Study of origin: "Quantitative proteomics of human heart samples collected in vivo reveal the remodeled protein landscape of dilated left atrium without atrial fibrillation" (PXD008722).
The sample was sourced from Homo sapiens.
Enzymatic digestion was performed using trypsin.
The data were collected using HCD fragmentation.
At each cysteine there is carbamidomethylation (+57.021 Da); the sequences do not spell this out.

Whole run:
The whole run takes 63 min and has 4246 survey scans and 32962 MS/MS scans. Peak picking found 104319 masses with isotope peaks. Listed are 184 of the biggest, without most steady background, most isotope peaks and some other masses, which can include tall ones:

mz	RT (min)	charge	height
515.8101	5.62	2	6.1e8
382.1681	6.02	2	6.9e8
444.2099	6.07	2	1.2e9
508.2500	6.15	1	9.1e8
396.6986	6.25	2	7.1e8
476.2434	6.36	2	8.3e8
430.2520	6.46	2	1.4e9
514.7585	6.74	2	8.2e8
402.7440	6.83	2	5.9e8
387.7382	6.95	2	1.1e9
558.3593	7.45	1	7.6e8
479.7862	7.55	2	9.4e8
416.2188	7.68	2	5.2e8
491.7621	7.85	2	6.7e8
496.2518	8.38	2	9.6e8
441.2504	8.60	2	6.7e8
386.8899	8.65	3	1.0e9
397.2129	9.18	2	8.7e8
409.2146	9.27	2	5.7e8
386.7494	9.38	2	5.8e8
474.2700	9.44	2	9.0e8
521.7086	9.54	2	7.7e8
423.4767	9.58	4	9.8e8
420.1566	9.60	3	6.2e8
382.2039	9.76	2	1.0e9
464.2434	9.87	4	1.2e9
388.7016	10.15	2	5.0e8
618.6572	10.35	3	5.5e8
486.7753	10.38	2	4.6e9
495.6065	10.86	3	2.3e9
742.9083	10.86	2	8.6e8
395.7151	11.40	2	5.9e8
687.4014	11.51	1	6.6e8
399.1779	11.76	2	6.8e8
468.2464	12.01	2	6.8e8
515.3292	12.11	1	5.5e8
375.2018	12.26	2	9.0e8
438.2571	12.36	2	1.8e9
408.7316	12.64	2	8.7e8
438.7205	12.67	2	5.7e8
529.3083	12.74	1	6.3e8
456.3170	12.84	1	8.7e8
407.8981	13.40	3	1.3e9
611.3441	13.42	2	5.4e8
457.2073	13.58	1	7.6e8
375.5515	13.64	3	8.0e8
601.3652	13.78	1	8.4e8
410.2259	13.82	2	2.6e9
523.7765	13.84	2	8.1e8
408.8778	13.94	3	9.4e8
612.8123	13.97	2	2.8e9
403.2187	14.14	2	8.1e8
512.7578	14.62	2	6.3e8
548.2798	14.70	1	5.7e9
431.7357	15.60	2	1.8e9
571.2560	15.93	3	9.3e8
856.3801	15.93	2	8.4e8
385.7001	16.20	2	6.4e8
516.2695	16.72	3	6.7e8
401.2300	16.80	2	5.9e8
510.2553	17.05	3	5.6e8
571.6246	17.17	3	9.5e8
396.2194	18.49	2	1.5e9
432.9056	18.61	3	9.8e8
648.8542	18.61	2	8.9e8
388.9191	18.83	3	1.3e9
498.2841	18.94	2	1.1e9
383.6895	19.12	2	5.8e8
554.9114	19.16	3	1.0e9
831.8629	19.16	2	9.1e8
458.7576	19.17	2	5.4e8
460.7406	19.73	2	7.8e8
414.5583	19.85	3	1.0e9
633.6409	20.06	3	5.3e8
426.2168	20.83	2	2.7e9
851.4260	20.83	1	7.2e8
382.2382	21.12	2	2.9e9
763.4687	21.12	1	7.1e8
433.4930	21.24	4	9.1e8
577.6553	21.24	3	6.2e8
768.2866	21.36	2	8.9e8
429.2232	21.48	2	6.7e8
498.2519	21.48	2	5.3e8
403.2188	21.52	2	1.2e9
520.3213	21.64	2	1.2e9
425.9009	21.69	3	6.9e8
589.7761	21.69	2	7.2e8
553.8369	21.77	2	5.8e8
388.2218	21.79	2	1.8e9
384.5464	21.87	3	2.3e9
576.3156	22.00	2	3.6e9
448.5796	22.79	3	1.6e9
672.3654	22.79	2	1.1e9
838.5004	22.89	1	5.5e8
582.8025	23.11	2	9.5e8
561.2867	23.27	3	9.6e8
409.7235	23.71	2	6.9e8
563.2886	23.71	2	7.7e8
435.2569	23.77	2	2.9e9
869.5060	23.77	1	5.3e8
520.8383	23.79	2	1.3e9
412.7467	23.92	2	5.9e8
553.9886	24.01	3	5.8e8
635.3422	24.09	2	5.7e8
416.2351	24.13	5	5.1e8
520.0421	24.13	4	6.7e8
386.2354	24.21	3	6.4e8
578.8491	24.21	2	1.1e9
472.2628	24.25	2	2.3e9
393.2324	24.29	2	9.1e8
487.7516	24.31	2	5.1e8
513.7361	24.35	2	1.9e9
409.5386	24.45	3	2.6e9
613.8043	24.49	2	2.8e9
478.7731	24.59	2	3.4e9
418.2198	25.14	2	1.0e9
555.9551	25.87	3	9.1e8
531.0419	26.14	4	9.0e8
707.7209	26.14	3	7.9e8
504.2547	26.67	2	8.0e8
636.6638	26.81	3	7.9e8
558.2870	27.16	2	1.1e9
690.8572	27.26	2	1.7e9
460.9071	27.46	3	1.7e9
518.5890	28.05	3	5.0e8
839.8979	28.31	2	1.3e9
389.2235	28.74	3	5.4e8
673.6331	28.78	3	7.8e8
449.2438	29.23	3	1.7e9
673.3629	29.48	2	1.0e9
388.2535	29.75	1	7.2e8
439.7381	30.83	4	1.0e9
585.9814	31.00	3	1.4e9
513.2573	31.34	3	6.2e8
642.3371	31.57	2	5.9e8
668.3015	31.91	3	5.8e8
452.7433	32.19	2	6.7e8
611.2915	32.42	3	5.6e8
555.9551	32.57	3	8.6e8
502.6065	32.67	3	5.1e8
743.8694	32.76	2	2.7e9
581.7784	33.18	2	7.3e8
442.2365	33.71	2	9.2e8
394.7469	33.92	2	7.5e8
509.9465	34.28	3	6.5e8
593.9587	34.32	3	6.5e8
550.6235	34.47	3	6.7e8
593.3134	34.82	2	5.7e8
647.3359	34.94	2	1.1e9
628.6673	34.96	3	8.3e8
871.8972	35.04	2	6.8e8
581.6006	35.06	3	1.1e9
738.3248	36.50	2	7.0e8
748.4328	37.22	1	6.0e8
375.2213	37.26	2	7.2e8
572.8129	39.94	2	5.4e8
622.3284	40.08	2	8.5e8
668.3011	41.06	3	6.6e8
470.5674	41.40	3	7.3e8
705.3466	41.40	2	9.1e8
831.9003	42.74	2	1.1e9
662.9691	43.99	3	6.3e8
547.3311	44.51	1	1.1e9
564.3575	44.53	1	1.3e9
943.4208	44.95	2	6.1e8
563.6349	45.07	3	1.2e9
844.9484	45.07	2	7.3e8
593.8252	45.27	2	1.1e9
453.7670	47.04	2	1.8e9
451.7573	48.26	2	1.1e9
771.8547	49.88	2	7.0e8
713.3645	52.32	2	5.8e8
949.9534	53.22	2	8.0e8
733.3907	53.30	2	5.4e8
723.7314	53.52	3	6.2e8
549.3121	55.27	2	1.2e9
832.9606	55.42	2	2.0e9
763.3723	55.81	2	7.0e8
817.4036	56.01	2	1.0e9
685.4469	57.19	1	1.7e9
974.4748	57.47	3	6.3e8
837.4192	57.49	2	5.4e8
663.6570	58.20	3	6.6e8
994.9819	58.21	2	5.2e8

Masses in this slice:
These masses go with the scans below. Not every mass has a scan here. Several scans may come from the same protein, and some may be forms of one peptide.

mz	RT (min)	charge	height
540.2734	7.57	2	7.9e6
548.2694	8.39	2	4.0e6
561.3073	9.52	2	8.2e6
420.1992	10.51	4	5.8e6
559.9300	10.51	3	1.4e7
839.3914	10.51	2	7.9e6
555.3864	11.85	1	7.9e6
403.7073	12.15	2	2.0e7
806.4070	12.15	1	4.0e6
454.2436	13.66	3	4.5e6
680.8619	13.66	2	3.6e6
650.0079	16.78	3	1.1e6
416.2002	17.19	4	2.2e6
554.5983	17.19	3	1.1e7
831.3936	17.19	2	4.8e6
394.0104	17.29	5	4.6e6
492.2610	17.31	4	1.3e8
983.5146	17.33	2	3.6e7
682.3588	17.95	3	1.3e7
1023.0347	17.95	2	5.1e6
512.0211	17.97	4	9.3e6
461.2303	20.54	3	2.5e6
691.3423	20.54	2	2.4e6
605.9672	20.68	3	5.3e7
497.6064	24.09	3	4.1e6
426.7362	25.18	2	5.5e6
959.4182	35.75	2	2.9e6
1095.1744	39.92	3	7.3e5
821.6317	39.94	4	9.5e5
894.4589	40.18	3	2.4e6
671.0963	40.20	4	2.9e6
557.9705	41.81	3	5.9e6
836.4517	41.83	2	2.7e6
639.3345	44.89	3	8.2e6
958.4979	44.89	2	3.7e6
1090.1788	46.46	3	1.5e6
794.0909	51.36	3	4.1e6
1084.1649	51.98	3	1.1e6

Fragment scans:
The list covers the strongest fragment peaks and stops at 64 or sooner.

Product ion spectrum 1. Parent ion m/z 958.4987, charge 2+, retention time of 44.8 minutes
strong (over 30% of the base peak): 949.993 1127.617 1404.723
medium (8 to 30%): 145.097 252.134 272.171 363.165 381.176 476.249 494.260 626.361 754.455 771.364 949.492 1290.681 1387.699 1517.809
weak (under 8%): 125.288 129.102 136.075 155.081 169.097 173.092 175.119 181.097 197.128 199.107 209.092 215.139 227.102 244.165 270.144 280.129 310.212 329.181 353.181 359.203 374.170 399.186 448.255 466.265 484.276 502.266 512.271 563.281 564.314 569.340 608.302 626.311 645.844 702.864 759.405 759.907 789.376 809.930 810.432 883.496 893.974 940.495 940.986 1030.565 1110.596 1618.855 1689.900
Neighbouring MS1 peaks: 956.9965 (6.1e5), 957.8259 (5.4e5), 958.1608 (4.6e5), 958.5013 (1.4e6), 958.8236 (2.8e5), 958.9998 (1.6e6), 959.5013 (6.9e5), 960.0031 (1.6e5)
Ion assignments:
175.119 y(1) +R
272.171 y(2) +P
359.203 y(3) +S
569.340 y(5) +PL
626.361 y(6) +G
754.455 y(7) +K
883.496 y(8) +E
1030.565 y(9) +F
1127.617 y(10) +P
564.314 y(10) 2+
1290.681 y(11) +Y
645.844 y(11) 2+
1404.723 y(12) +N
702.864 y(12) 2+
1517.809 y(13) +I
759.405 y(13) 2+
1618.855 y(14) +T
809.930 y(14) 2+
1689.900 y(15) +A
893.974 y(16) 2+ +P
227.102 b(2) +EP
399.186 b(4) +AT
512.271 b(5) +I
626.311 b(6) +N
789.376 b(7) +Y
1110.596 y(10)-NH3
1387.699 y(12)-NH3
209.092 b(2)-H2O
280.129 b(3)-H2O
381.176 b(4)-H2O
494.260 b(5)-H2O
608.302 b(6)-H2O
771.364 b(7)-H2O
199.107 a(2)
270.144 a(3)
484.276 a(5)
949.492 precursor-H2O 2+
145.097 internal AT-CO
155.081 internal GP
169.097 internal PA
173.092 internal AT
197.128 internal TI-H2O
215.139 internal TI
329.181 internal TIN
374.170 internal PFE
502.266 internal PFEK
136.075 immonium Y
759.907 y(13) 2+ isotope
810.432 y(14) 2+ isotope
949.993 precursor-H2O 2+ isotope
Likeliest peptide: EPATINYPFEKGPLSPR
Assignment confidence: near certain, 99%
Also possible: none close
Protein: NADH dehydrogenase [ubiquinone] iron-sulfur protein 8, mitochondrial (NDUFS8, O00217)

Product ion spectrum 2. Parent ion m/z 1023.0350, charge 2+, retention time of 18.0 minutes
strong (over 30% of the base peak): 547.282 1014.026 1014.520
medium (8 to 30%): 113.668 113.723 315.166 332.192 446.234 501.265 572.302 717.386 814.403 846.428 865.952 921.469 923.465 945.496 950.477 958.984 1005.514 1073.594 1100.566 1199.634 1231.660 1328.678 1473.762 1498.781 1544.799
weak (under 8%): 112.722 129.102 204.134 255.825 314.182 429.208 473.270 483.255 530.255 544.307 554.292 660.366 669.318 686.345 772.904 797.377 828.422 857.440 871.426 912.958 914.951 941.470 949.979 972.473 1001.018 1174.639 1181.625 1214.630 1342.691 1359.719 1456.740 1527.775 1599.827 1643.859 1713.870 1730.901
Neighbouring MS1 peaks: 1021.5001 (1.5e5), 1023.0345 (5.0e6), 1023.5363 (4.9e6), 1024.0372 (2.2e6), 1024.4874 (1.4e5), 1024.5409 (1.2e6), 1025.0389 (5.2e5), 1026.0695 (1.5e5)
Ion assignments:
204.134 y(2) +GK
332.192 y(3) +Q
446.234 y(4) +N
547.282 y(5) +T
660.366 y(6) +I
717.386 y(7) +G
846.428 y(8) +E
945.496 y(9) +V
1073.594 y(10) +K
1174.639 y(11) +T
1231.660 y(12) +G
1359.719 y(13) +Q
1473.762 y(14) +N
1544.799 y(15) +A
772.904 y(15) 2+
1643.859 y(16) +V
1730.901 y(17) +S
865.952 y(17) 2+
923.465 y(18) 2+ +D
958.984 y(19) 2+ +A
315.166 b(3) +KAD
501.265 b(5) +SV
572.302 b(6) +A
686.345 b(7) +N
814.403 b(8) +Q
871.426 b(9) +G
972.473 b(10) +T
1100.566 b(11) +K
1199.634 b(12) +V
1328.678 b(13) +E
1498.781 b(15) +GI
1599.827 b(16) +T
1713.870 b(17) +N
857.440 b(17) 2+
921.469 b(18) 2+ +Q
949.979 b(19) 2+ +G
129.102 y(1)-H2O
314.182 y(3)-H2O
429.208 y(4)-NH3
530.255 y(5)-NH3
828.422 y(8)-H2O
1214.630 y(12)-NH3
1342.691 y(13)-NH3
1456.740 y(14)-NH3
1527.775 y(15)-NH3
914.951 y(18)-NH3 2+
950.477 y(19)-NH3 2+
483.255 b(5)-H2O
554.292 b(6)-H2O
669.318 b(7)-NH3
797.377 b(8)-NH3
1181.625 b(12)-H2O
912.958 b(18)-NH3 2+
941.470 b(19)-NH3 2+
473.270 a(5)
544.307 a(6)
1014.026 precursor-H2O 2+
1014.520 precursor-NH3 2+
Likeliest peptide: KADSVANQGTKVEGITNQGK
Assignment confidence: near certain, 99%
Also possible: none close
Protein: Ribosome-binding protein 1 (RRBP1, Q9P2E9)

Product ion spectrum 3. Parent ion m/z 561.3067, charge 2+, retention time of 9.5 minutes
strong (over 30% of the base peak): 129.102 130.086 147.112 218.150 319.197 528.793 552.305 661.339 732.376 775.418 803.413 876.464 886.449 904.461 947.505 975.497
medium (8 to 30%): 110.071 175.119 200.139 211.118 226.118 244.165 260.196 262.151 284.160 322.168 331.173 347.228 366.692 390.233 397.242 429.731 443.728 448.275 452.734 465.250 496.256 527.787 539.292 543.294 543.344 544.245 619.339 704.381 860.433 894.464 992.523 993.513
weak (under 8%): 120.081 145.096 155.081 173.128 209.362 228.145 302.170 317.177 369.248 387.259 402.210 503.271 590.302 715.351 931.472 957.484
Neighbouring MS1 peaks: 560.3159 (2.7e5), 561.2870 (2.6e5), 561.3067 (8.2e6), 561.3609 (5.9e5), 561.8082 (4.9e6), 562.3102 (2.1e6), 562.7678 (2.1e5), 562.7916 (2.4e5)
Ion assignments:
147.112 y(1) +K
218.150 y(2) +A
319.197 y(3) +T
390.233 y(4) +A
619.339 y(7) +SAA
894.464 y(9) +FQ
228.145 b(2) +AR
503.271 b(4) +FQ
590.302 b(5) +S
661.339 b(6) +A
331.173 b(6) 2+
732.376 b(7) +A
366.692 b(7) 2+
803.413 b(8) +A
402.210 b(8) 2+
904.461 b(9) +T
452.734 b(9) 2+
975.497 b(10) +A
129.102 y(1)-H2O
130.086 y(1)-NH3
200.139 y(2)-H2O
302.170 y(3)-NH3
211.118 b(2)-NH3
322.168 b(6)-H2O 2+
715.351 b(7)-NH3
886.449 b(9)-H2O
443.728 b(9)-H2O 2+
957.484 b(10)-H2O
704.381 a(7)
775.418 a(8)
876.464 a(9)
947.505 a(10)
552.305 precursor-H2O 2+
120.081 immonium F
Likeliest peptide: ARFQSAAATAK
Assignment confidence: near certain, 99%
Also possible: none close
Protein: Splicing regulator ARVCF (ARVCF, O00192)

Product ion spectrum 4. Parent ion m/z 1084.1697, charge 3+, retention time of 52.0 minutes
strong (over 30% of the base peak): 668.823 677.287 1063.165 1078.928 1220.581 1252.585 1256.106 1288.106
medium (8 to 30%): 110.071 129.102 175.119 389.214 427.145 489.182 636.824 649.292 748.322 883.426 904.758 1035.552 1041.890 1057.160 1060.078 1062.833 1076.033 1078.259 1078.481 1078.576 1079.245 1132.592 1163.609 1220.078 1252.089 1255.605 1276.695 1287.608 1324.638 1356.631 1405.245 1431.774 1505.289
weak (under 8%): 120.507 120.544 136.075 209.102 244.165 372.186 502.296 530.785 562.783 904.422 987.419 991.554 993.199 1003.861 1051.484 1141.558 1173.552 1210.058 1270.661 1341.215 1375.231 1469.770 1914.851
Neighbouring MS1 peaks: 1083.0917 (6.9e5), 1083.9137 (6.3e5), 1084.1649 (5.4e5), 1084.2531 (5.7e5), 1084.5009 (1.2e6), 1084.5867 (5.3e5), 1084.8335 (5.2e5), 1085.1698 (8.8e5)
Ion assignments:
175.119 y(1) +R
562.783 y(8) 2+
668.823 y(10) 2+ +PD
1252.089 y(21) 2+
1287.608 y(22) 2+ +A
427.145 b(4)
677.287 b(6) +LH
748.322 b(7) +A
1914.851 b(18)
530.785 y(8)-CH4SO 2+
636.824 y(10)-CH4SO 2+
1255.605 y(22)-CH4SO 2+
649.292 a(6)
1062.833 precursor-CH4SO 3+
1078.481 precursor-NH3 3+
110.071 immonium H
136.075 immonium Y
1256.106 y(22)-CH4SO 2+ isotope
Likeliest peptide: [Gln->pyro-Glu]-QEEGLHAGTMLTTFTAQDPDRYM[Oxidation]QQNIR
Assignment confidence: toss-up, 60%
Also possible: none close
Protein: Cadherin-2 (CDH2, P19022), if the peptide is right

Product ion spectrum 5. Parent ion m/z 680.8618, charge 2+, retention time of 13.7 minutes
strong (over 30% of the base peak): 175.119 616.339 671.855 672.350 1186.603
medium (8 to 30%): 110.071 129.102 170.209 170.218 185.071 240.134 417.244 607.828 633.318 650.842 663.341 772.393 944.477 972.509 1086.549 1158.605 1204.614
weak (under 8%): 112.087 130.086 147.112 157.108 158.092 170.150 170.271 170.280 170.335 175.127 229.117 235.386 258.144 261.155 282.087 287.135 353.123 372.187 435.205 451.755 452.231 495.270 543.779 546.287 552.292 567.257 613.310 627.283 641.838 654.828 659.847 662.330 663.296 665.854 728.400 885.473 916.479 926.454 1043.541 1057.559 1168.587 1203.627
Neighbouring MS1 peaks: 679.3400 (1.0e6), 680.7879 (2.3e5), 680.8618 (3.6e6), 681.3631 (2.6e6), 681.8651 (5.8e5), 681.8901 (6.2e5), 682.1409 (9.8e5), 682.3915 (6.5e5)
Ion assignments:
175.119 y(1) +R
417.244 y(3) +IE
546.287 y(4) +E
633.318 y(5) +S
451.755 y(7) 2+ +LR
495.270 y(8) 2+ +S
552.292 y(9) 2+ +N
616.339 y(10) 2+ +K
258.144 b(2) +EK
372.187 b(3) +N
728.400 b(6) +SLR
944.477 b(8) +SE
1057.559 b(9) +I
1186.603 b(10) +E
157.108 y(1)-H2O
158.092 y(1)-NH3
287.135 y(2)-NH3
772.393 y(6)-NH3
885.473 y(7)-NH3
972.509 y(8)-NH3
1086.549 y(9)-NH3
543.779 y(9)-NH3 2+
607.828 y(10)-NH3 2+
240.134 b(2)-H2O
1168.587 b(10)-H2O
916.479 a(8)
1158.605 a(10)
671.855 precursor-H2O 2+
672.350 precursor-NH3 2+
112.087 immonium R-NH3
Likeliest peptide: EKNSLRSEIER
Assignment confidence: near certain, 99%
Also possible: none close
Protein: Desmoplakin (DSP, P15924)

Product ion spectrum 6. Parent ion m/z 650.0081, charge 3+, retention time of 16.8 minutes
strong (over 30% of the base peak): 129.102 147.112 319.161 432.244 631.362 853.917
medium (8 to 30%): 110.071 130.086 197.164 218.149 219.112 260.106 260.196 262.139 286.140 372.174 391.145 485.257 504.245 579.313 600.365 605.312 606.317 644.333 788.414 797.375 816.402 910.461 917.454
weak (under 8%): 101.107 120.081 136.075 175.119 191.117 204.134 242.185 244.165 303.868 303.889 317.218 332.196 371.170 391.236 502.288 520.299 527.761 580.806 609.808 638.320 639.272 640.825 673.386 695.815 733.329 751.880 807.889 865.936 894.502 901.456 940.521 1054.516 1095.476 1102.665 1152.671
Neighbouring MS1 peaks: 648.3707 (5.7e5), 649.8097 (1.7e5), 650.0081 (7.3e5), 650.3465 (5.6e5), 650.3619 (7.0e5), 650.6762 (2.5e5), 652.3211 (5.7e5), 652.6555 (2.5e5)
Ion assignments:
147.112 y(1) +K
218.149 y(2) +A
317.218 y(3) +V
673.386 y(6) +LNE
788.414 y(7) +D
917.454 y(8) +E
1054.516 y(9) +H
527.761 y(9) 2+
733.329 y(13) 2+
797.375 y(14) 2+ +K
853.917 y(15) 2+ +I
910.461 y(16) 2+ +I
242.185 b(2) +KI
894.502 b(8)
580.806 b(10) 2+ +HE
638.320 b(11) 2+ +D
751.880 b(13) 2+ +LN
816.402 b(14) 2+ +E
865.936 b(15) 2+ +V
901.456 b(16) 2+ +A
129.102 y(1)-H2O
130.086 y(1)-NH3
807.889 b(14)-NH3 2+
101.107 a(1)
644.333 precursor-NH3 3+
110.071 immonium H
Likeliest peptide: KIIKD[Dehydrated]GEQHEDLNEVAK
Assignment confidence: likely, 75%
Also possible: KIIKDGE[Dehydrated]QHEDLNEVAK (long shot, 10%)
Same sequence; the site is what is uncertain.
Protein: Apoptosis-inducing factor 1, mitochondrial (AIFM1, O95831)

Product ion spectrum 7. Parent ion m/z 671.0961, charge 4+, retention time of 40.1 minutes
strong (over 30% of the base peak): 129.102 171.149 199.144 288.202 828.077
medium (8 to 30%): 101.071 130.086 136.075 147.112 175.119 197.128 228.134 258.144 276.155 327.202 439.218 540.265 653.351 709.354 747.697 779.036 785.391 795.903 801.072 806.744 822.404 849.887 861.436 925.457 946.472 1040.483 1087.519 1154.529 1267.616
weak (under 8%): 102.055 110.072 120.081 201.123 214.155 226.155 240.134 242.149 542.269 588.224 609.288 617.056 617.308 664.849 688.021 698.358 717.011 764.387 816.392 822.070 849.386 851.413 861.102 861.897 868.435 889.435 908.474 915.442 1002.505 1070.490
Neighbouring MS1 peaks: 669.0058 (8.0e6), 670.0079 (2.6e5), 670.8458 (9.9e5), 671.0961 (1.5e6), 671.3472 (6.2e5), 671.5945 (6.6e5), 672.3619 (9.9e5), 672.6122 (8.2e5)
Ion assignments:
147.112 y(1) +K
276.155 y(2) +E
439.218 y(3) +Y
540.265 y(4) +T
653.351 y(5) +I
868.435 y(7) +SQ
925.457 y(8) +G
1040.483 y(9) +D
1154.529 y(10) +N
1267.616 y(11) +L
698.358 y(12) 2+ +K
709.354 y(18) 3+
747.697 y(19) 3+ +D
785.391 y(20) 3+ +L
828.077 y(21) 3+ +Q
861.102 y(22) 3+ +V
199.144 b(2) +VV
327.202 b(3) +Q
129.102 y(1)-H2O
130.086 y(1)-NH3
258.144 y(2)-H2O
764.387 y(6)-NH3
851.413 y(7)-NH3
908.474 b(8)-NH3
171.149 a(2)
214.155 internal QL-CO
228.134 internal VQ
242.149 internal QL
101.071 immonium Q
102.055 immonium E
136.075 immonium Y
861.436 y(22) 3+ isotope
Likeliest peptide: VVQLDVRDNM[Oxidation]VKLNDGSQITYEK via the M+1 peak
Assignment confidence: near certain, 99%
Also possible: none close
Protein: Apoptosis-inducing factor 1, mitochondrial (AIFM1, O95831)

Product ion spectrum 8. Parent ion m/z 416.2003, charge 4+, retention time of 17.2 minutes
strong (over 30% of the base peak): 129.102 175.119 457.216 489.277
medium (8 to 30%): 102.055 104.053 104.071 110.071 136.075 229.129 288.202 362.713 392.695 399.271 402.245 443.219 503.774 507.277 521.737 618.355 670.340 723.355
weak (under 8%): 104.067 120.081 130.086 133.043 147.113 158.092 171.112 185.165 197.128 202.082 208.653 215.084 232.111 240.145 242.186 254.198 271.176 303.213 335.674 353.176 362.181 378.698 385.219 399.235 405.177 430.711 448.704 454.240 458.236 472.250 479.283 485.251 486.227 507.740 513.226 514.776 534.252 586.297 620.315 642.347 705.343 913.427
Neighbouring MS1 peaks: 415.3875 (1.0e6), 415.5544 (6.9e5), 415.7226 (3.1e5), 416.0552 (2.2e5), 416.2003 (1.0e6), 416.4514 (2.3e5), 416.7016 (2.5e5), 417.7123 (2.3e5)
Ion assignments:
175.119 y(1) +R
288.202 y(2) +L
402.245 y(3) +N
489.277 y(4) +S
620.315 y(5) +M
507.277 b(4)
670.340 b(5) +Y
335.674 b(5) 2+
392.695 b(6) 2+ +N
913.427 b(7) +E
457.216 b(7) 2+
521.737 b(8) 2+ +E
158.092 y(1)-NH3
271.176 y(2)-NH3
385.219 y(3)-NH3
472.250 y(4)-NH3
120.081 b(2)-NH3 2+
448.704 b(7)-NH3 2+
513.226 b(8)-NH3 2+
479.283 a(4)
642.347 a(5)
202.082 internal SN
102.055 immonium E
104.053 immonium M
110.071 immonium H
136.075 immonium Y
Likeliest peptide: VRNHYNEEMSNLR
Assignment confidence: near certain, 99%
Also possible: none close
Protein: Desmoplakin (DSP, P15924)

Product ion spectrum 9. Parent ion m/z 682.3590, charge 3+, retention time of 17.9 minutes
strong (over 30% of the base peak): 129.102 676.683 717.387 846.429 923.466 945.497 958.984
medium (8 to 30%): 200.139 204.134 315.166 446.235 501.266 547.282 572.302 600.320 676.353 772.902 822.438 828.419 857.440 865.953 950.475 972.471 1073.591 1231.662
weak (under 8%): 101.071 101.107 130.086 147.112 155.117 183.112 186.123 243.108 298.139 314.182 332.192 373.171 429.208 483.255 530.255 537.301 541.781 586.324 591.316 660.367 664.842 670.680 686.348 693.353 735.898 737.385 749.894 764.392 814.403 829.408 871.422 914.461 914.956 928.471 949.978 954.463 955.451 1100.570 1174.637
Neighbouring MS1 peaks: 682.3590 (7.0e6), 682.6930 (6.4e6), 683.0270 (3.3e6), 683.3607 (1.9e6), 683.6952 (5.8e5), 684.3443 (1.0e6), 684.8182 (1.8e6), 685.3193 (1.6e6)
The same neutral mass as scan 2, at another charge and at about the same time. The peaks in common include scan 2's y(9), y(10), y(11), y(12), y(15) 2+, y(17) 2+, y(18) 2+ and y(19) 2+.
Ion assignments:
147.112 y(1) +K
204.134 y(2) +G
332.192 y(3) +Q
446.235 y(4) +N
547.282 y(5) +T
660.367 y(6) +I
717.387 y(7) +G
846.429 y(8) +E
945.497 y(9) +V
1073.591 y(10) +K
537.301 y(10) 2+
1174.637 y(11) +T
1231.662 y(12) +G
737.385 y(14) 2+ +NQ
772.902 y(15) 2+ +A
822.438 y(16) 2+ +V
865.953 y(17) 2+ +S
923.466 y(18) 2+ +D
958.984 y(19) 2+ +A
200.139 b(2) +KA
315.166 b(3) +D
501.266 b(5) +SV
572.302 b(6) +A
686.348 b(7) +N
814.403 b(8) +Q
871.422 b(9) +G
972.471 b(10) +T
1100.570 b(11) +K
600.320 b(12) 2+ +V
664.842 b(13) 2+ +E
693.353 b(14) 2+ +G
749.894 b(15) 2+ +I
857.440 b(17) 2+ +TN
949.978 b(19) 2+ +QG
129.102 y(1)-H2O
130.086 y(1)-NH3
186.123 y(2)-H2O
314.182 y(3)-H2O
429.208 y(4)-NH3
530.255 y(5)-NH3
828.419 y(8)-H2O
829.408 y(8)-NH3
928.471 y(9)-NH3
764.392 y(15)-NH3 2+
914.461 y(18)-H2O 2+
914.956 y(18)-NH3 2+
950.475 y(19)-NH3 2+
183.112 b(2)-NH3
298.139 b(3)-NH3
483.255 b(5)-H2O
954.463 b(10)-H2O
955.451 b(10)-NH3
541.781 b(11)-H2O 2+
591.316 b(12)-H2O 2+
101.107 a(1)
676.353 precursor-H2O 3+
676.683 precursor-NH3 3+
243.108 internal NQ
373.171 internal ADSV
101.071 immonium Q
Likeliest peptide: KADSVANQGTKVEGITNQGK
Assignment confidence: near certain, 99%
Also possible: none close
Protein: Ribosome-binding protein 1 (RRBP1, Q9P2E9)

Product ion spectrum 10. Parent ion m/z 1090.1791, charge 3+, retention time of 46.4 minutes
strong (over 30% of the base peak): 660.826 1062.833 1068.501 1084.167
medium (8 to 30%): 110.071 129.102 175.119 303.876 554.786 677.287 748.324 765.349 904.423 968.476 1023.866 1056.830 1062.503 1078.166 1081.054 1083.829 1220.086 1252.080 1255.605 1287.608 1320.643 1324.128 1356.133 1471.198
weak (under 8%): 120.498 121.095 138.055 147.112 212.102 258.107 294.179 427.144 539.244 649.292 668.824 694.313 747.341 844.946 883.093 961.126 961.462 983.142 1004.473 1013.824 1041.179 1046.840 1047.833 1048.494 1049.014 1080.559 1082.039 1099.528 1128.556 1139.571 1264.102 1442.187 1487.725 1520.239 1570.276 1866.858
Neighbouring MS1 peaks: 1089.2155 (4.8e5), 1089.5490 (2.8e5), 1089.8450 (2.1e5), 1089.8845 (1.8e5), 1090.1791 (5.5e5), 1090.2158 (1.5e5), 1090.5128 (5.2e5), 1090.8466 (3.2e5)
Ion assignments:
175.119 y(1) +R
554.786 y(8) 2+
1320.643 y(10) +PD
660.826 y(10) 2+
1099.528 y(18) 2+
1252.080 y(21) 2+ +GTM[Oxidation]
1287.608 y(22) 2+ +A
1356.133 y(23) 2+ +H
961.126 y(25) 3+ +GL
258.107 b(2) +QE
694.313 b(6)
765.349 b(7) +A
1220.086 y(21)-CH4SO 2+
1255.605 y(22)-CH4SO 2+
1324.128 y(23)-CH4SO 2+
427.144 b(4)-NH3
539.244 b(5)-H2O
677.287 b(6)-NH3
747.341 b(7)-H2O
748.324 b(7)-NH3
1068.501 precursor-CH4SO 3+
1083.829 precursor-H2O 3+
1084.167 precursor-NH3 3+
110.071 immonium H
961.462 y(25) 3+ isotope
Likeliest peptide: QEEGLHAGTM[Oxidation]LTTFTAQDPDRYMQQNIR via the M+1 peak
Assignment confidence: very likely, 90%
Also possible: none close
Protein: Cadherin-2 (CDH2, P19022)

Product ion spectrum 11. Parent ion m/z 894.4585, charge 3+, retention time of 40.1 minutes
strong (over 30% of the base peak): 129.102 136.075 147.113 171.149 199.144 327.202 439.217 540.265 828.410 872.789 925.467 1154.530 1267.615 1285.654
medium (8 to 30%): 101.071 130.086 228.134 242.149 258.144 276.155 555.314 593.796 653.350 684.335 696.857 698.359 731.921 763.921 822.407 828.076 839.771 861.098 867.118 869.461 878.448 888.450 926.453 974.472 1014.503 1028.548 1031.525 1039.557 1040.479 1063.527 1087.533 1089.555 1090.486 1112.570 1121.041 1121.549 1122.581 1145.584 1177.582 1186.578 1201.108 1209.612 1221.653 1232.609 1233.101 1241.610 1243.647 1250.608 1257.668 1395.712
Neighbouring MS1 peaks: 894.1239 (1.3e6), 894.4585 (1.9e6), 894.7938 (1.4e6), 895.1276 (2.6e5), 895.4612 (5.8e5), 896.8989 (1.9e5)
Ion assignments:
147.113 y(1) +K
276.155 y(2) +E
439.217 y(3) +Y
540.265 y(4) +T
653.350 y(5) +I
925.467 y(8) +GSQ
1040.479 y(9) +D
1154.530 y(10) +N
1267.615 y(11) +L
1395.712 y(12) +K
698.359 y(12) 2+
1063.527 y(18) 2+
1121.041 y(19) 2+ +D
1177.582 y(20) 2+ +L
1241.610 y(21) 2+ +Q
828.076 y(21) 3+
861.098 y(22) 3+ +V
199.144 b(2) +VV
327.202 b(3) +Q
555.314 b(5) +LD
1039.557 b(9)
1186.578 b(10) +M[Oxidation]
593.796 b(10) 2+
1285.654 b(11) +V
763.921 b(13) 2+ +KL
878.448 b(15) 2+ +ND
1014.503 b(18) 2+ +GSQ
129.102 y(1)-H2O
130.086 y(1)-NH3
258.144 y(2)-H2O
1031.525 y(18)-CH4SO 2+
1145.584 y(20)-CH4SO 2+
1209.612 y(21)-CH4SO 2+
1232.609 y(21)-H2O 2+
1233.101 y(21)-NH3 2+
1122.581 b(10)-CH4SO
1221.653 b(11)-CH4SO
1112.570 b(20)-H2O 2+
171.149 a(2)
872.789 precursor-CH4SO 3+
888.450 precursor-NH3 3+
228.134 internal VQ
242.149 internal QL
101.071 immonium Q
136.075 immonium Y
828.410 y(21) 3+ isotope
1121.549 y(19) 2+ isotope
Likeliest peptide: VVQLDVRDNM[Oxidation]VKLNDGSQITYEK via the M+1 peak
Assignment confidence: near certain, 99%
Also possible: none close
Protein: Apoptosis-inducing factor 1, mitochondrial (AIFM1, O95831)

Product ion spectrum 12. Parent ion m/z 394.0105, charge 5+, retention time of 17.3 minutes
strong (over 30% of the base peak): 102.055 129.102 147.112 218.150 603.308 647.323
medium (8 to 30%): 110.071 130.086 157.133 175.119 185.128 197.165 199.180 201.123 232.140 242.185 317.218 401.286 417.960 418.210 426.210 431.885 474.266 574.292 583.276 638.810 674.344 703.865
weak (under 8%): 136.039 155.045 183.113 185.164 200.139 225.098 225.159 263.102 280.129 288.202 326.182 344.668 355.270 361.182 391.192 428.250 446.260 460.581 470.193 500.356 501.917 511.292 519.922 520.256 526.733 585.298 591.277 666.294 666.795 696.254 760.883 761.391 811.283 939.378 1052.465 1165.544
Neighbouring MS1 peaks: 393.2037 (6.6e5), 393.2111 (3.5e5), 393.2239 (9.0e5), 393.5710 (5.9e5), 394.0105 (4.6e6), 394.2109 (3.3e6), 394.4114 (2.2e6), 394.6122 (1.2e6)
Ion assignments:
147.112 y(1) +K
218.150 y(2) +A
317.218 y(3) +V
446.260 y(4) +E
242.185 b(2) +KI
355.270 b(3) +I
647.323 b(11) 2+
431.885 b(11) 3+
703.865 b(12) 2+ +L
760.883 b(13) 2+ +N
129.102 y(1)-H2O
130.086 y(1)-NH3
200.139 y(2)-H2O
201.123 y(2)-NH3
428.250 y(4)-H2O
1165.544 y(10)-NH3
583.276 y(10)-NH3 2+
225.159 b(2)-NH3
638.810 b(11)-NH3 2+
102.055 immonium E
110.071 immonium H
761.391 b(13) 2+ isotope
Likeliest peptide: KIIKDGEQHEDLNEVAK
Assignment confidence: near certain, 99%
Also possible: none close
Protein: Apoptosis-inducing factor 1, mitochondrial (AIFM1, O95831)

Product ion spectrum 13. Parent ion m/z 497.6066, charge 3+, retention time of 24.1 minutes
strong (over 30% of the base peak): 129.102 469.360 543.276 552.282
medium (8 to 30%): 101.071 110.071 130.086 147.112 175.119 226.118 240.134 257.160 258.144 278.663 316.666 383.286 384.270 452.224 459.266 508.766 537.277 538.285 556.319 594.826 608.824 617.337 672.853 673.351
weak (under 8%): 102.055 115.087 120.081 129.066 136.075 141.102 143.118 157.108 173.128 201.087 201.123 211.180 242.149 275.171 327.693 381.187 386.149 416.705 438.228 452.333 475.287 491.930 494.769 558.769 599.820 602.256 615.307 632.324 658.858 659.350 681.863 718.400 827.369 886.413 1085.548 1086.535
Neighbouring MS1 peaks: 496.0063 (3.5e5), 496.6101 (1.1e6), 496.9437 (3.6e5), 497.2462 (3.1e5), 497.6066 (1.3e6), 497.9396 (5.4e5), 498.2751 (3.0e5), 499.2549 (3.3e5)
Ion assignments:
147.112 y(1) +K
275.171 y(2) +Q
475.287 y(4) +SI
632.324 b(5)
316.666 b(5) 2+
381.187 b(6) 2+ +E
416.705 b(7) 2+ +A
452.224 b(8) 2+ +A
508.766 b(9) 2+ +L
552.282 b(10) 2+ +S
608.824 b(11) 2+ +I
672.853 b(12) 2+ +Q
129.102 y(1)-H2O
130.086 y(1)-NH3
257.160 y(2)-H2O
258.144 y(2)-NH3
886.413 b(8)-NH3
1085.548 b(10)-H2O
1086.535 b(10)-NH3
543.276 b(10)-H2O 2+
599.820 b(11)-H2O 2+
491.930 precursor-NH3 3+
173.128 internal LS-CO
201.087 internal EA
201.123 internal LS
242.149 internal IQ
101.071 immonium Q
102.055 immonium E
120.081 immonium F
673.351 b(12) 2+ isotope
Likeliest peptide: GRRFDEAALSIQK
Assignment confidence: near certain, 99%
Also possible: none close
Protein: Gamma-soluble NSF attachment protein (NAPG, Q99747)

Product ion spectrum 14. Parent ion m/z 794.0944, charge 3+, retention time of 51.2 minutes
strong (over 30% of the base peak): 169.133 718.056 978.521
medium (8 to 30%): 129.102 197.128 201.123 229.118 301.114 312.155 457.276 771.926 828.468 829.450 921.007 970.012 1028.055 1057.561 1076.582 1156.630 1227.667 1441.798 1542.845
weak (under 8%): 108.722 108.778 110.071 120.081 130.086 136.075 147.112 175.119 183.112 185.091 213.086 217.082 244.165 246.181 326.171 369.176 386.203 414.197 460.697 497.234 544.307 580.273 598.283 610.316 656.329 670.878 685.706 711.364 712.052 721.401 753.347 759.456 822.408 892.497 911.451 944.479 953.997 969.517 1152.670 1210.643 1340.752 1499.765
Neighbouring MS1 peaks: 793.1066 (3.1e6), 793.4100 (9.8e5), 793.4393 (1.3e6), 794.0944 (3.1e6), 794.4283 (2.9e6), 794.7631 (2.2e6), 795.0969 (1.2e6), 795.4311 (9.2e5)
Ion assignments:
147.112 y(1) +K
246.181 y(2) +V
457.276 y(4) +PN
544.307 y(5) +S
829.450 y(7) +RE
944.479 y(8) +D
1057.561 y(9) +L
1156.630 y(10) +V
1227.667 y(11) +A
1340.752 y(12) +I
670.878 y(12) 2+
1441.798 y(13) +T
721.401 y(13) 2+
1542.845 y(14) +T
771.926 y(14) 2+
828.468 y(15) 2+ +I
892.497 y(16) 2+ +Q
921.007 y(17) 2+ +G
978.521 y(18) 2+ +N[Deamidated]
1028.055 y(19) 2+ +V
685.706 y(19) 3+
1076.582 y(20) 2+ +P
718.056 y(20) 3+
229.118 b(2) +ID
326.171 b(3) +P
129.102 y(1)-H2O
130.086 y(1)-NH3
656.329 y(6)-NH3
1210.643 y(11)-NH3
969.517 y(18)-H2O 2+
970.012 y(18)-NH3 2+
953.997 b(18)-NH3 2+
201.123 a(2)
169.133 internal PV-CO
185.091 internal SP
197.128 internal PV
213.086 internal DP
217.082 internal ES
301.114 internal N[Deamidated]GQ
312.155 internal DPV
369.176 internal PVN[Deamidated]G
414.197 internal N[Deamidated]GQI
497.234 internal PVN[Deamidated]GQ
610.316 internal PVN[Deamidated]GQI
Likeliest peptide: IDPVN[Deamidated]GQITTIAVLDRESPNVK
Assignment confidence: near certain, 99%
Also possible: none close
Protein: Cadherin-2 (CDH2, P19022)

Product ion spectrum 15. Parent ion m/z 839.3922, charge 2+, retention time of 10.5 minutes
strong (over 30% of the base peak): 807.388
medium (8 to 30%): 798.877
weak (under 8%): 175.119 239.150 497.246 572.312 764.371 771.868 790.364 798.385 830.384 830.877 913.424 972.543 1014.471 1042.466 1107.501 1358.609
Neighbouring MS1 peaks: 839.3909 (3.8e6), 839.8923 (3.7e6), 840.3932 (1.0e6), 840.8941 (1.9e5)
Ion assignments:
175.119 y(1) +R
913.424 b(7)
1042.466 b(8) +E
572.312 y(5)-CH4SO
1107.501 y(9)-CH4SO
1358.609 y(11)-CH4SO
239.150 b(2)-NH3
1014.471 a(8)
807.388 precursor-CH4SO 2+
830.384 precursor-H2O 2+
830.877 precursor-NH3 2+
Likeliest peptide: VRNHYNEEM[Oxidation]SNLR
Assignment confidence: very likely, 90%
Also possible: none close
Protein: Desmoplakin (DSP, P15924)

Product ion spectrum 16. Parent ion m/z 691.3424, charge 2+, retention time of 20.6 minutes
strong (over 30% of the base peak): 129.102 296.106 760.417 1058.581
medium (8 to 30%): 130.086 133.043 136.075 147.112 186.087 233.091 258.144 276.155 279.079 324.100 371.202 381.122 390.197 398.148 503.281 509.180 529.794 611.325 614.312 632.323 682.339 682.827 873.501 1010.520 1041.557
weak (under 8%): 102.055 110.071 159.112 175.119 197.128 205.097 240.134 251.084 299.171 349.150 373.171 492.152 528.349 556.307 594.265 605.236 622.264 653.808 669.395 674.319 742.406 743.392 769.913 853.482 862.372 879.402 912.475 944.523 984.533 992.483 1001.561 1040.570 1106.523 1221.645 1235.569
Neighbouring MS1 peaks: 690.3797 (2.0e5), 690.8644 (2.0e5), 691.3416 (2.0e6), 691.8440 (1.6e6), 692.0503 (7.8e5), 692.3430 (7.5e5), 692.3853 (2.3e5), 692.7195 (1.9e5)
Ion assignments:
147.112 y(1) +K
276.155 y(2) +E
390.197 y(3) +N
503.281 y(4) +L
632.323 y(5) +E
760.417 y(6) +K
873.501 y(7) +I
1001.561 y(8) +Q
1058.581 y(9) +G
529.794 y(9) 2+
1221.645 y(10) +Y
611.325 y(10) 2+
324.100 b(2) +CY
381.122 b(3) +G
509.180 b(4) +Q
622.264 b(5) +I
879.402 b(7) +KE
992.483 b(8) +L
1106.523 b(9) +N
1235.569 b(10) +E
129.102 y(1)-H2O
130.086 y(1)-NH3
258.144 y(2)-H2O
373.171 y(3)-NH3
614.312 y(5)-H2O
742.406 y(6)-H2O
743.392 y(6)-NH3
984.533 y(8)-NH3
1040.570 y(9)-H2O
1041.557 y(9)-NH3
492.152 b(4)-NH3
605.236 b(5)-NH3
862.372 b(7)-NH3
133.043 a(1)
296.106 a(2)
594.265 a(5)
682.339 precursor-H2O 2+
682.827 precursor-NH3 2+
186.087 internal GQ
299.171 internal GQI
349.150 internal YGQ
102.055 immonium E
136.075 immonium Y
Likeliest peptide: CYGQIKELNEK
Assignment confidence: near certain, 99%
Also possible: none close
Protein: Desmoplakin (DSP, P15924)

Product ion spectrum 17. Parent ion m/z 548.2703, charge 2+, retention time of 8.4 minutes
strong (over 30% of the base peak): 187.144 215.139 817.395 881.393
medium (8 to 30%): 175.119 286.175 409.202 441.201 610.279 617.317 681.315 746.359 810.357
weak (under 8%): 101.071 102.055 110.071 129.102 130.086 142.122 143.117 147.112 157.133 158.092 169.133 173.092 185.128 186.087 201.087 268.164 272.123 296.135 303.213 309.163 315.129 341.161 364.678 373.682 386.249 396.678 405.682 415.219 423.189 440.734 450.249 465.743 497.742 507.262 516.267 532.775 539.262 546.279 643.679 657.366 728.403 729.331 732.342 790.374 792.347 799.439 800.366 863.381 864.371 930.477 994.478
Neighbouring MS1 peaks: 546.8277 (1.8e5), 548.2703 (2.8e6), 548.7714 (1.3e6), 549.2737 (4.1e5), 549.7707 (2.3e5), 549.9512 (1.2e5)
Ion assignments:
175.119 y(1) +R
303.213 y(2) +K
450.249 y(3) +M[Oxidation]
610.279 y(4) +C
681.315 y(5) +A
341.161 y(5) 2+
810.357 y(6) +E
405.682 y(6) 2+
881.393 y(7) +A
441.201 y(7) 2+
994.478 y(8) +L
497.742 y(8) 2+
215.139 b(2) +TL
286.175 b(3) +A
415.219 b(4) +E
158.092 y(1)-NH3
386.249 y(3)-CH4SO
546.279 y(4)-CH4SO
617.317 y(5)-CH4SO
309.163 y(5)-CH4SO 2+
746.359 y(6)-CH4SO
792.347 y(6)-H2O
373.682 y(6)-CH4SO 2+
396.678 y(6)-H2O 2+
817.395 y(7)-CH4SO
863.381 y(7)-H2O
864.371 y(7)-NH3
409.202 y(7)-CH4SO 2+
930.477 y(8)-CH4SO
465.743 y(8)-CH4SO 2+
268.164 b(3)-H2O
187.144 a(2)
516.267 precursor-CH4SO 2+
539.262 precursor-H2O 2+
157.133 internal LA-CO
173.092 internal AE-CO
185.128 internal LA
201.087 internal AE
272.123 internal AEA
102.055 immonium E
Likeliest peptide: TLAEACM[Oxidation]KR
Assignment confidence: very likely, 90%
Also possible: none close
Protein: Desmocollin-2 (DSC2, Q02487)

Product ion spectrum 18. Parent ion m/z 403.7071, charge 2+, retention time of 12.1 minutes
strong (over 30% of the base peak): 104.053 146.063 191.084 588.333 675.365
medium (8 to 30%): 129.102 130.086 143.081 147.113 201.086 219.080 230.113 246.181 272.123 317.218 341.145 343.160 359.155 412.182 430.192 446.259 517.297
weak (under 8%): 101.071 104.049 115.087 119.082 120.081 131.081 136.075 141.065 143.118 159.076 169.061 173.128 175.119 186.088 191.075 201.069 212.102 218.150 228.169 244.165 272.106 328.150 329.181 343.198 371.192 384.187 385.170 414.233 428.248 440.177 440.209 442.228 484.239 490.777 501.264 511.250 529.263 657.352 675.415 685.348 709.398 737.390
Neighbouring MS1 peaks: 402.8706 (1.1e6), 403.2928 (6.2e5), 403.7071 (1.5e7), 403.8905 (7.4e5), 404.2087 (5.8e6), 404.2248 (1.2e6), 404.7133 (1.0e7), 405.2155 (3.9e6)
Ion assignments:
147.113 y(1) +K
246.181 y(2) +V
317.218 y(3) +A
446.259 y(4) +E
517.297 y(5) +A
588.333 y(6) +A
675.365 y(7) +S
219.080 b(2) +MS
129.102 y(1)-H2O
130.086 y(1)-NH3
228.169 y(2)-H2O
428.248 y(4)-H2O
657.352 y(7)-H2O
329.181 y(7)-H2O 2+
201.069 b(2)-H2O
272.106 b(3)-H2O
191.084 a(2)
115.087 internal AA-CO
131.081 internal SA-CO
141.065 internal SA-H2O
143.081 internal AA
159.076 internal SA
201.086 internal AE
212.102 internal SAA-H2O
230.113 internal SAA
272.123 internal AAE
343.160 internal AAEA
359.155 internal SAAE
371.192 internal AEAV
104.053 immonium M
Likeliest peptide: MSAAEAVK
Assignment confidence: near certain, 99%
Also possible: none close
Protein: Desmoplakin (DSP, P15924)

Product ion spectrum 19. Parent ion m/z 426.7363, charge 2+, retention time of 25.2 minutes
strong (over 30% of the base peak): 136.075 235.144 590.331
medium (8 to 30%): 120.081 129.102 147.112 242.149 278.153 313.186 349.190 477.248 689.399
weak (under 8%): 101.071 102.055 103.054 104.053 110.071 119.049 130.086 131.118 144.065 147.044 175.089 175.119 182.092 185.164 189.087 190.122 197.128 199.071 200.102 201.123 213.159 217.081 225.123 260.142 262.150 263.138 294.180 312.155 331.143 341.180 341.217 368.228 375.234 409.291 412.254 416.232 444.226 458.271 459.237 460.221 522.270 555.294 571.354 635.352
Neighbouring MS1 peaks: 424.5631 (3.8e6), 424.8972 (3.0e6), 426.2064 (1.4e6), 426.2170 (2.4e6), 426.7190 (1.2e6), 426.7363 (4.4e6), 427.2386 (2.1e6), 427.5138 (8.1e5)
Ion assignments:
147.112 y(1) +K
278.153 y(2) +M
349.190 y(3) +A
477.248 y(4) +Q
590.331 y(5) +L
689.399 y(6) +V
263.138 b(2) +YV
129.102 y(1)-H2O
130.086 y(1)-NH3
260.142 y(2)-H2O
459.237 y(4)-H2O
460.221 y(4)-NH3
235.144 a(2)
185.164 internal VL-CO
200.102 internal QA
213.159 internal VL
242.149 internal LQ
313.186 internal LQA
331.143 internal QAM
341.217 internal VLQ
412.254 internal VLQA
444.226 internal LQAM
101.071 immonium Q
104.053 immonium M
136.075 immonium Y
Likeliest peptide: YVLQAMK
Assignment confidence: near certain, 99%
Also possible: none close
Protein: Mitochondrial import inner membrane translocase subunit TIM14 (DNAJC19, Q96DA6)

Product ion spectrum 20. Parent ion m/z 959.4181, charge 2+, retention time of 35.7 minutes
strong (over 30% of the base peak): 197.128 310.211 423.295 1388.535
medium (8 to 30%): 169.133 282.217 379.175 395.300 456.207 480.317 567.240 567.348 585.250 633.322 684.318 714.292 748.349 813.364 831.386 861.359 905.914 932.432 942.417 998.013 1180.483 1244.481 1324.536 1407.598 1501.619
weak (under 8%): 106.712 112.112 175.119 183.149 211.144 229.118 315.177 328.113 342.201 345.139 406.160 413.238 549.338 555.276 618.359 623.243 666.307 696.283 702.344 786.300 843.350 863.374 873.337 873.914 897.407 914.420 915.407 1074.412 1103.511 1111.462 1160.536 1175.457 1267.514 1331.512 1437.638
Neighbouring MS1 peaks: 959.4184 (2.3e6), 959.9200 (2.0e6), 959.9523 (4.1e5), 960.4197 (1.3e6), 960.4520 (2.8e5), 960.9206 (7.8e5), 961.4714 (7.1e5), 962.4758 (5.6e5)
Ion assignments: -
Likeliest peptide: unassigned

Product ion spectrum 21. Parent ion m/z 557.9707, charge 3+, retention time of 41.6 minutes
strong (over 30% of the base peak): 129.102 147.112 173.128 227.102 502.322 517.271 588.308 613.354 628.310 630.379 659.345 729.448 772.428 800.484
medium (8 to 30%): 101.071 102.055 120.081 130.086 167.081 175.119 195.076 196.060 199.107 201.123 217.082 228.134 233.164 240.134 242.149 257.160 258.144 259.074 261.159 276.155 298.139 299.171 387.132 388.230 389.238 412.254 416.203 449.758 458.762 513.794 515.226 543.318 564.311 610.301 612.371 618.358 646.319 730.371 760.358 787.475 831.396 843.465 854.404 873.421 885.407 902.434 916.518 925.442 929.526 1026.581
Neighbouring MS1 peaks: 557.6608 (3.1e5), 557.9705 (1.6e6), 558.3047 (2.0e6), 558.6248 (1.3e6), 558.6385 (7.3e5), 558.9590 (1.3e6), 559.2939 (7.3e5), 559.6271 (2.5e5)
Ion assignments:
147.112 y(1) +K
276.155 y(2) +E
389.238 y(3) +I
502.322 y(4) +L
630.379 y(5) +Q
729.448 y(6) +V
800.484 y(7) +A
929.526 y(8) +E
1026.581 y(9) +P
513.794 y(9) 2+
646.319 b(5)
129.102 y(1)-H2O
130.086 y(1)-NH3
258.144 y(2)-H2O
612.371 y(5)-H2O
613.354 y(5)-NH3
259.074 b(2)-H2O
387.132 b(3)-H2O
515.226 b(4)-H2O
628.310 b(5)-H2O
854.404 b(7)-H2O
925.442 b(8)-H2O
102.055 a(1)
298.139 internal PEA
299.171 internal AVQ
412.254 internal AVQL
101.071 immonium Q
Likeliest peptide: EM[Oxidation]QKLPEAVQLIEK
Assignment confidence: near certain, 99%
Also possible: none close
Protein: Gamma-soluble NSF attachment protein (NAPG, Q99747)
Apparently also in the isolation window: FLEQQNAALAAEVNR (3+, m/z 558.62): y(1) 175.119, b(2) 261.159, y(3) 388.230, y(4) 517.271, y(5) 588.308, y(6) 659.345, b(6) 760.358, y(7) 772.428, b(7) 831.396, y(8) 843.465, b(8) 902.434

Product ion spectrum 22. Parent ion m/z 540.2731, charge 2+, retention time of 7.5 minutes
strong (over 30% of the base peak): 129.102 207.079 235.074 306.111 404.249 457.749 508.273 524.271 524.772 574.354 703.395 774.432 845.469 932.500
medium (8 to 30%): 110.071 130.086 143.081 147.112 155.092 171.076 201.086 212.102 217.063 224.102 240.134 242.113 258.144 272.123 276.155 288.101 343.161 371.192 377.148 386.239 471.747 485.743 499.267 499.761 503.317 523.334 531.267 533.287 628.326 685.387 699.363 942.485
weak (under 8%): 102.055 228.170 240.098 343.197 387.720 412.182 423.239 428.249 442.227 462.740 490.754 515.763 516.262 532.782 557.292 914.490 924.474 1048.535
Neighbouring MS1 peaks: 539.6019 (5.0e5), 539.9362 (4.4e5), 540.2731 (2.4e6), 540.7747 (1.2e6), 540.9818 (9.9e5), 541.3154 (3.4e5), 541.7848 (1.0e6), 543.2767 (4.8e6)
Ion assignments:
147.112 y(1) +K
276.155 y(2) +E
404.249 y(3) +K
503.317 y(4) +V
574.354 y(5) +A
703.395 y(6) +E
774.432 y(7) +A
387.720 y(7) 2+
845.469 y(8) +A
423.239 y(8) 2+
932.500 y(9) +S
235.074 b(2) +M[Oxidation]S
306.111 b(3) +A
377.148 b(4) +A
129.102 y(1)-H2O
130.086 y(1)-NH3
258.144 y(2)-H2O
386.239 y(3)-H2O
685.387 y(6)-H2O
343.197 y(6)-H2O 2+
914.490 y(9)-H2O
457.749 y(9)-H2O 2+
171.076 b(2)-CH4SO
217.063 b(2)-H2O
242.113 b(3)-CH4SO
288.101 b(3)-H2O
207.079 a(2)
508.273 precursor-CH4SO 2+
531.267 precursor-H2O 2+
143.081 internal AA
201.086 internal AE
228.170 internal VK
272.123 internal AAE
343.161 internal AAEA
371.192 internal AEAV
428.249 internal EAVK
102.055 immonium E
Likeliest peptide: M[Oxidation]SAAEAVKEK
Assignment confidence: near certain, 99%
Also possible: none close
Protein: Desmoplakin (DSP, P15924)

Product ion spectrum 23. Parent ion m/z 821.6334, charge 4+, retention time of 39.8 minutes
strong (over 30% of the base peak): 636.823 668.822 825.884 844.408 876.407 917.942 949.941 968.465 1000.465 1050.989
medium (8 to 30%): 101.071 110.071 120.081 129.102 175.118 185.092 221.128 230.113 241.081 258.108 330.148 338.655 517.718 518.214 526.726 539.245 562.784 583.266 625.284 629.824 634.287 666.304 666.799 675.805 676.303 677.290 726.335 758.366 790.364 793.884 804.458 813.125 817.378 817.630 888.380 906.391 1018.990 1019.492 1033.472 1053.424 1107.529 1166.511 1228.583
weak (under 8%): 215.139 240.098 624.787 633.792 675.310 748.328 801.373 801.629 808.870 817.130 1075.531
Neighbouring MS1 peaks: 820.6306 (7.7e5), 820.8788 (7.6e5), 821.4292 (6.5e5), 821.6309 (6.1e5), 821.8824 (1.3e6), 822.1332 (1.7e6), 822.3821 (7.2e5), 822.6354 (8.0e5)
Ion assignments:
175.118 y(1) +R
968.465 y(7)
562.784 y(8) 2+ +R
668.822 y(10) 2+ +PD
726.335 y(11) 2+ +D
790.364 y(12) 2+ +Q
825.884 y(13) 2+ +A
876.407 y(14) 2+ +T
949.941 y(15) 2+ +F
1000.465 y(16) 2+ +T
1050.989 y(17) 2+ +T
1107.529 y(18) 2+ +L
258.108 b(2) +QE
817.378 b(15) 2+
636.823 y(10)-CH4SO 2+
758.366 y(12)-CH4SO 2+
793.884 y(13)-CH4SO 2+
844.408 y(14)-CH4SO 2+
917.942 y(15)-CH4SO 2+
1018.990 y(17)-CH4SO 2+
1075.531 y(18)-CH4SO 2+
240.098 b(2)-H2O
241.081 b(2)-NH3
539.245 b(5)-H2O
676.303 b(6)-H2O
677.290 b(6)-NH3
338.655 b(6)-H2O 2+
748.328 b(7)-NH3
906.391 b(9)-NH3
1053.424 b(10)-NH3
526.726 b(10)-H2O 2+
1166.511 b(11)-NH3
583.266 b(11)-H2O 2+
633.792 b(12)-H2O 2+
634.287 b(12)-NH3 2+
808.870 b(15)-NH3 2+
101.071 a(1)
230.113 a(2)
817.130 precursor-H2O 4+
215.139 internal LT
110.071 immonium H
120.081 immonium F
1019.492 y(17)-CH4SO 2+ isotope
Likeliest peptide: QEEGLHAGTM[Oxidation]LTTFTAQDPDRYM[Oxidation]QQNIR
Assignment confidence: very likely, 90%
Also possible: none close
Protein: Cadherin-2 (CDH2, P19022)

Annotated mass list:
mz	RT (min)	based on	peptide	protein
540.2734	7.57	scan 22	M[Oxidation]SAAEAVKEK	DSP
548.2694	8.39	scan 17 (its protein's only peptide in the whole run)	TLAEACM[Oxidation]KR	DSC2 (rests on one peptide)
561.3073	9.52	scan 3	ARFQSAAATAK	ARVCF
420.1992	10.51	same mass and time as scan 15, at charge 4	VRNHYNEEM[Oxidation]SNLR	DSP
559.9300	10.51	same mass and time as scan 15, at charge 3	VRNHYNEEM[Oxidation]SNLR	DSP
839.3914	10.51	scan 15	VRNHYNEEM[Oxidation]SNLR	DSP
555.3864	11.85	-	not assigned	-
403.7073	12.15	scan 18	MSAAEAVK	DSP
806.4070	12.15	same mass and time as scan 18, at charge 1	MSAAEAVK	DSP
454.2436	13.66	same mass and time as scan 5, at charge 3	EKNSLRSEIER	DSP
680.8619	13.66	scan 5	EKNSLRSEIER	DSP
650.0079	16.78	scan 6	KIIKD[Dehydrated]GEQHEDLNEVAK (site uncertain)	AIFM1
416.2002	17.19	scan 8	VRNHYNEEMSNLR	DSP
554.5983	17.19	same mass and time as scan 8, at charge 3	VRNHYNEEMSNLR	DSP
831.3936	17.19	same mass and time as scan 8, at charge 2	VRNHYNEEMSNLR	DSP
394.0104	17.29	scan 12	KIIKDGEQHEDLNEVAK	AIFM1
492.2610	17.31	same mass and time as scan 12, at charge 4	KIIKDGEQHEDLNEVAK	AIFM1
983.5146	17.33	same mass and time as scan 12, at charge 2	KIIKDGEQHEDLNEVAK	AIFM1
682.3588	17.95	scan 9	KADSVANQGTKVEGITNQGK	RRBP1
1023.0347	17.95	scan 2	KADSVANQGTKVEGITNQGK	RRBP1
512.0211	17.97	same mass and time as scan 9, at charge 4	KADSVANQGTKVEGITNQGK	RRBP1
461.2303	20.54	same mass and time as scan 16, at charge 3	CYGQIKELNEK	DSP
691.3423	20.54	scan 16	CYGQIKELNEK	DSP
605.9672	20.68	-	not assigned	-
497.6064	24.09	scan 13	GRRFDEAALSIQK	NAPG
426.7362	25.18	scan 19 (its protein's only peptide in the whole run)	YVLQAMK	DNAJC19 (rests on one peptide)
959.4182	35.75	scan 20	not assigned	-
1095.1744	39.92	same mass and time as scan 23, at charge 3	QEEGLHAGTM[Oxidation]LTTFTAQDPDRYM[Oxidation]QQNIR	CDH2
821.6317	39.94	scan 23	QEEGLHAGTM[Oxidation]LTTFTAQDPDRYM[Oxidation]QQNIR	CDH2
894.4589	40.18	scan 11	VVQLDVRDNM[Oxidation]VKLNDGSQITYEK via the M+1 peak	AIFM1
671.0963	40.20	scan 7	VVQLDVRDNM[Oxidation]VKLNDGSQITYEK via the M+1 peak	AIFM1
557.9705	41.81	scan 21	EM[Oxidation]QKLPEAVQLIEK	NAPG
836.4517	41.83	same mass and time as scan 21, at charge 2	EM[Oxidation]QKLPEAVQLIEK	NAPG
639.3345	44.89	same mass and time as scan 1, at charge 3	EPATINYPFEKGPLSPR	NDUFS8
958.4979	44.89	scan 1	EPATINYPFEKGPLSPR	NDUFS8
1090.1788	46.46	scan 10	QEEGLHAGTM[Oxidation]LTTFTAQDPDRYMQQNIR via the M+1 peak	CDH2
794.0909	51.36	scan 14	IDPVN[Deamidated]GQITTIAVLDRESPNVK	CDH2
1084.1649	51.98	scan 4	[Gln->pyro-Glu]-QEEGLHAGTMLTTFTAQDPDRYM[Oxidation]QQNIR (uncertain)	CDH2, if the peptide is right

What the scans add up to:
- Scans 5, 8, 15, 16, 18 and 22: 5 peptides of Desmoplakin (DSP, P15924). These scans cover residues 1100-1110, 1195-1207, 1891-1901 and 2707-2716 of its 2871 residues.
- Scans 6, 7, 11 and 12: 2 peptides of Apoptosis-inducing factor 1, mitochondrial (AIFM1, O95831). These scans cover residues 233-255 and 590-606 of its 613 residues.
- Scans 10, 14 and 23: 2 peptides of Cadherin-2 (CDH2, P19022). These scans cover residues 506-533 and 546-567 of its 906 residues. Scan 4 may belong here too.
- Scans 13 and 21: 2 peptides of Gamma-soluble NSF attachment protein (NAPG, Q99747). These scans cover residues 87-100 and 167-179 of its 312 residues.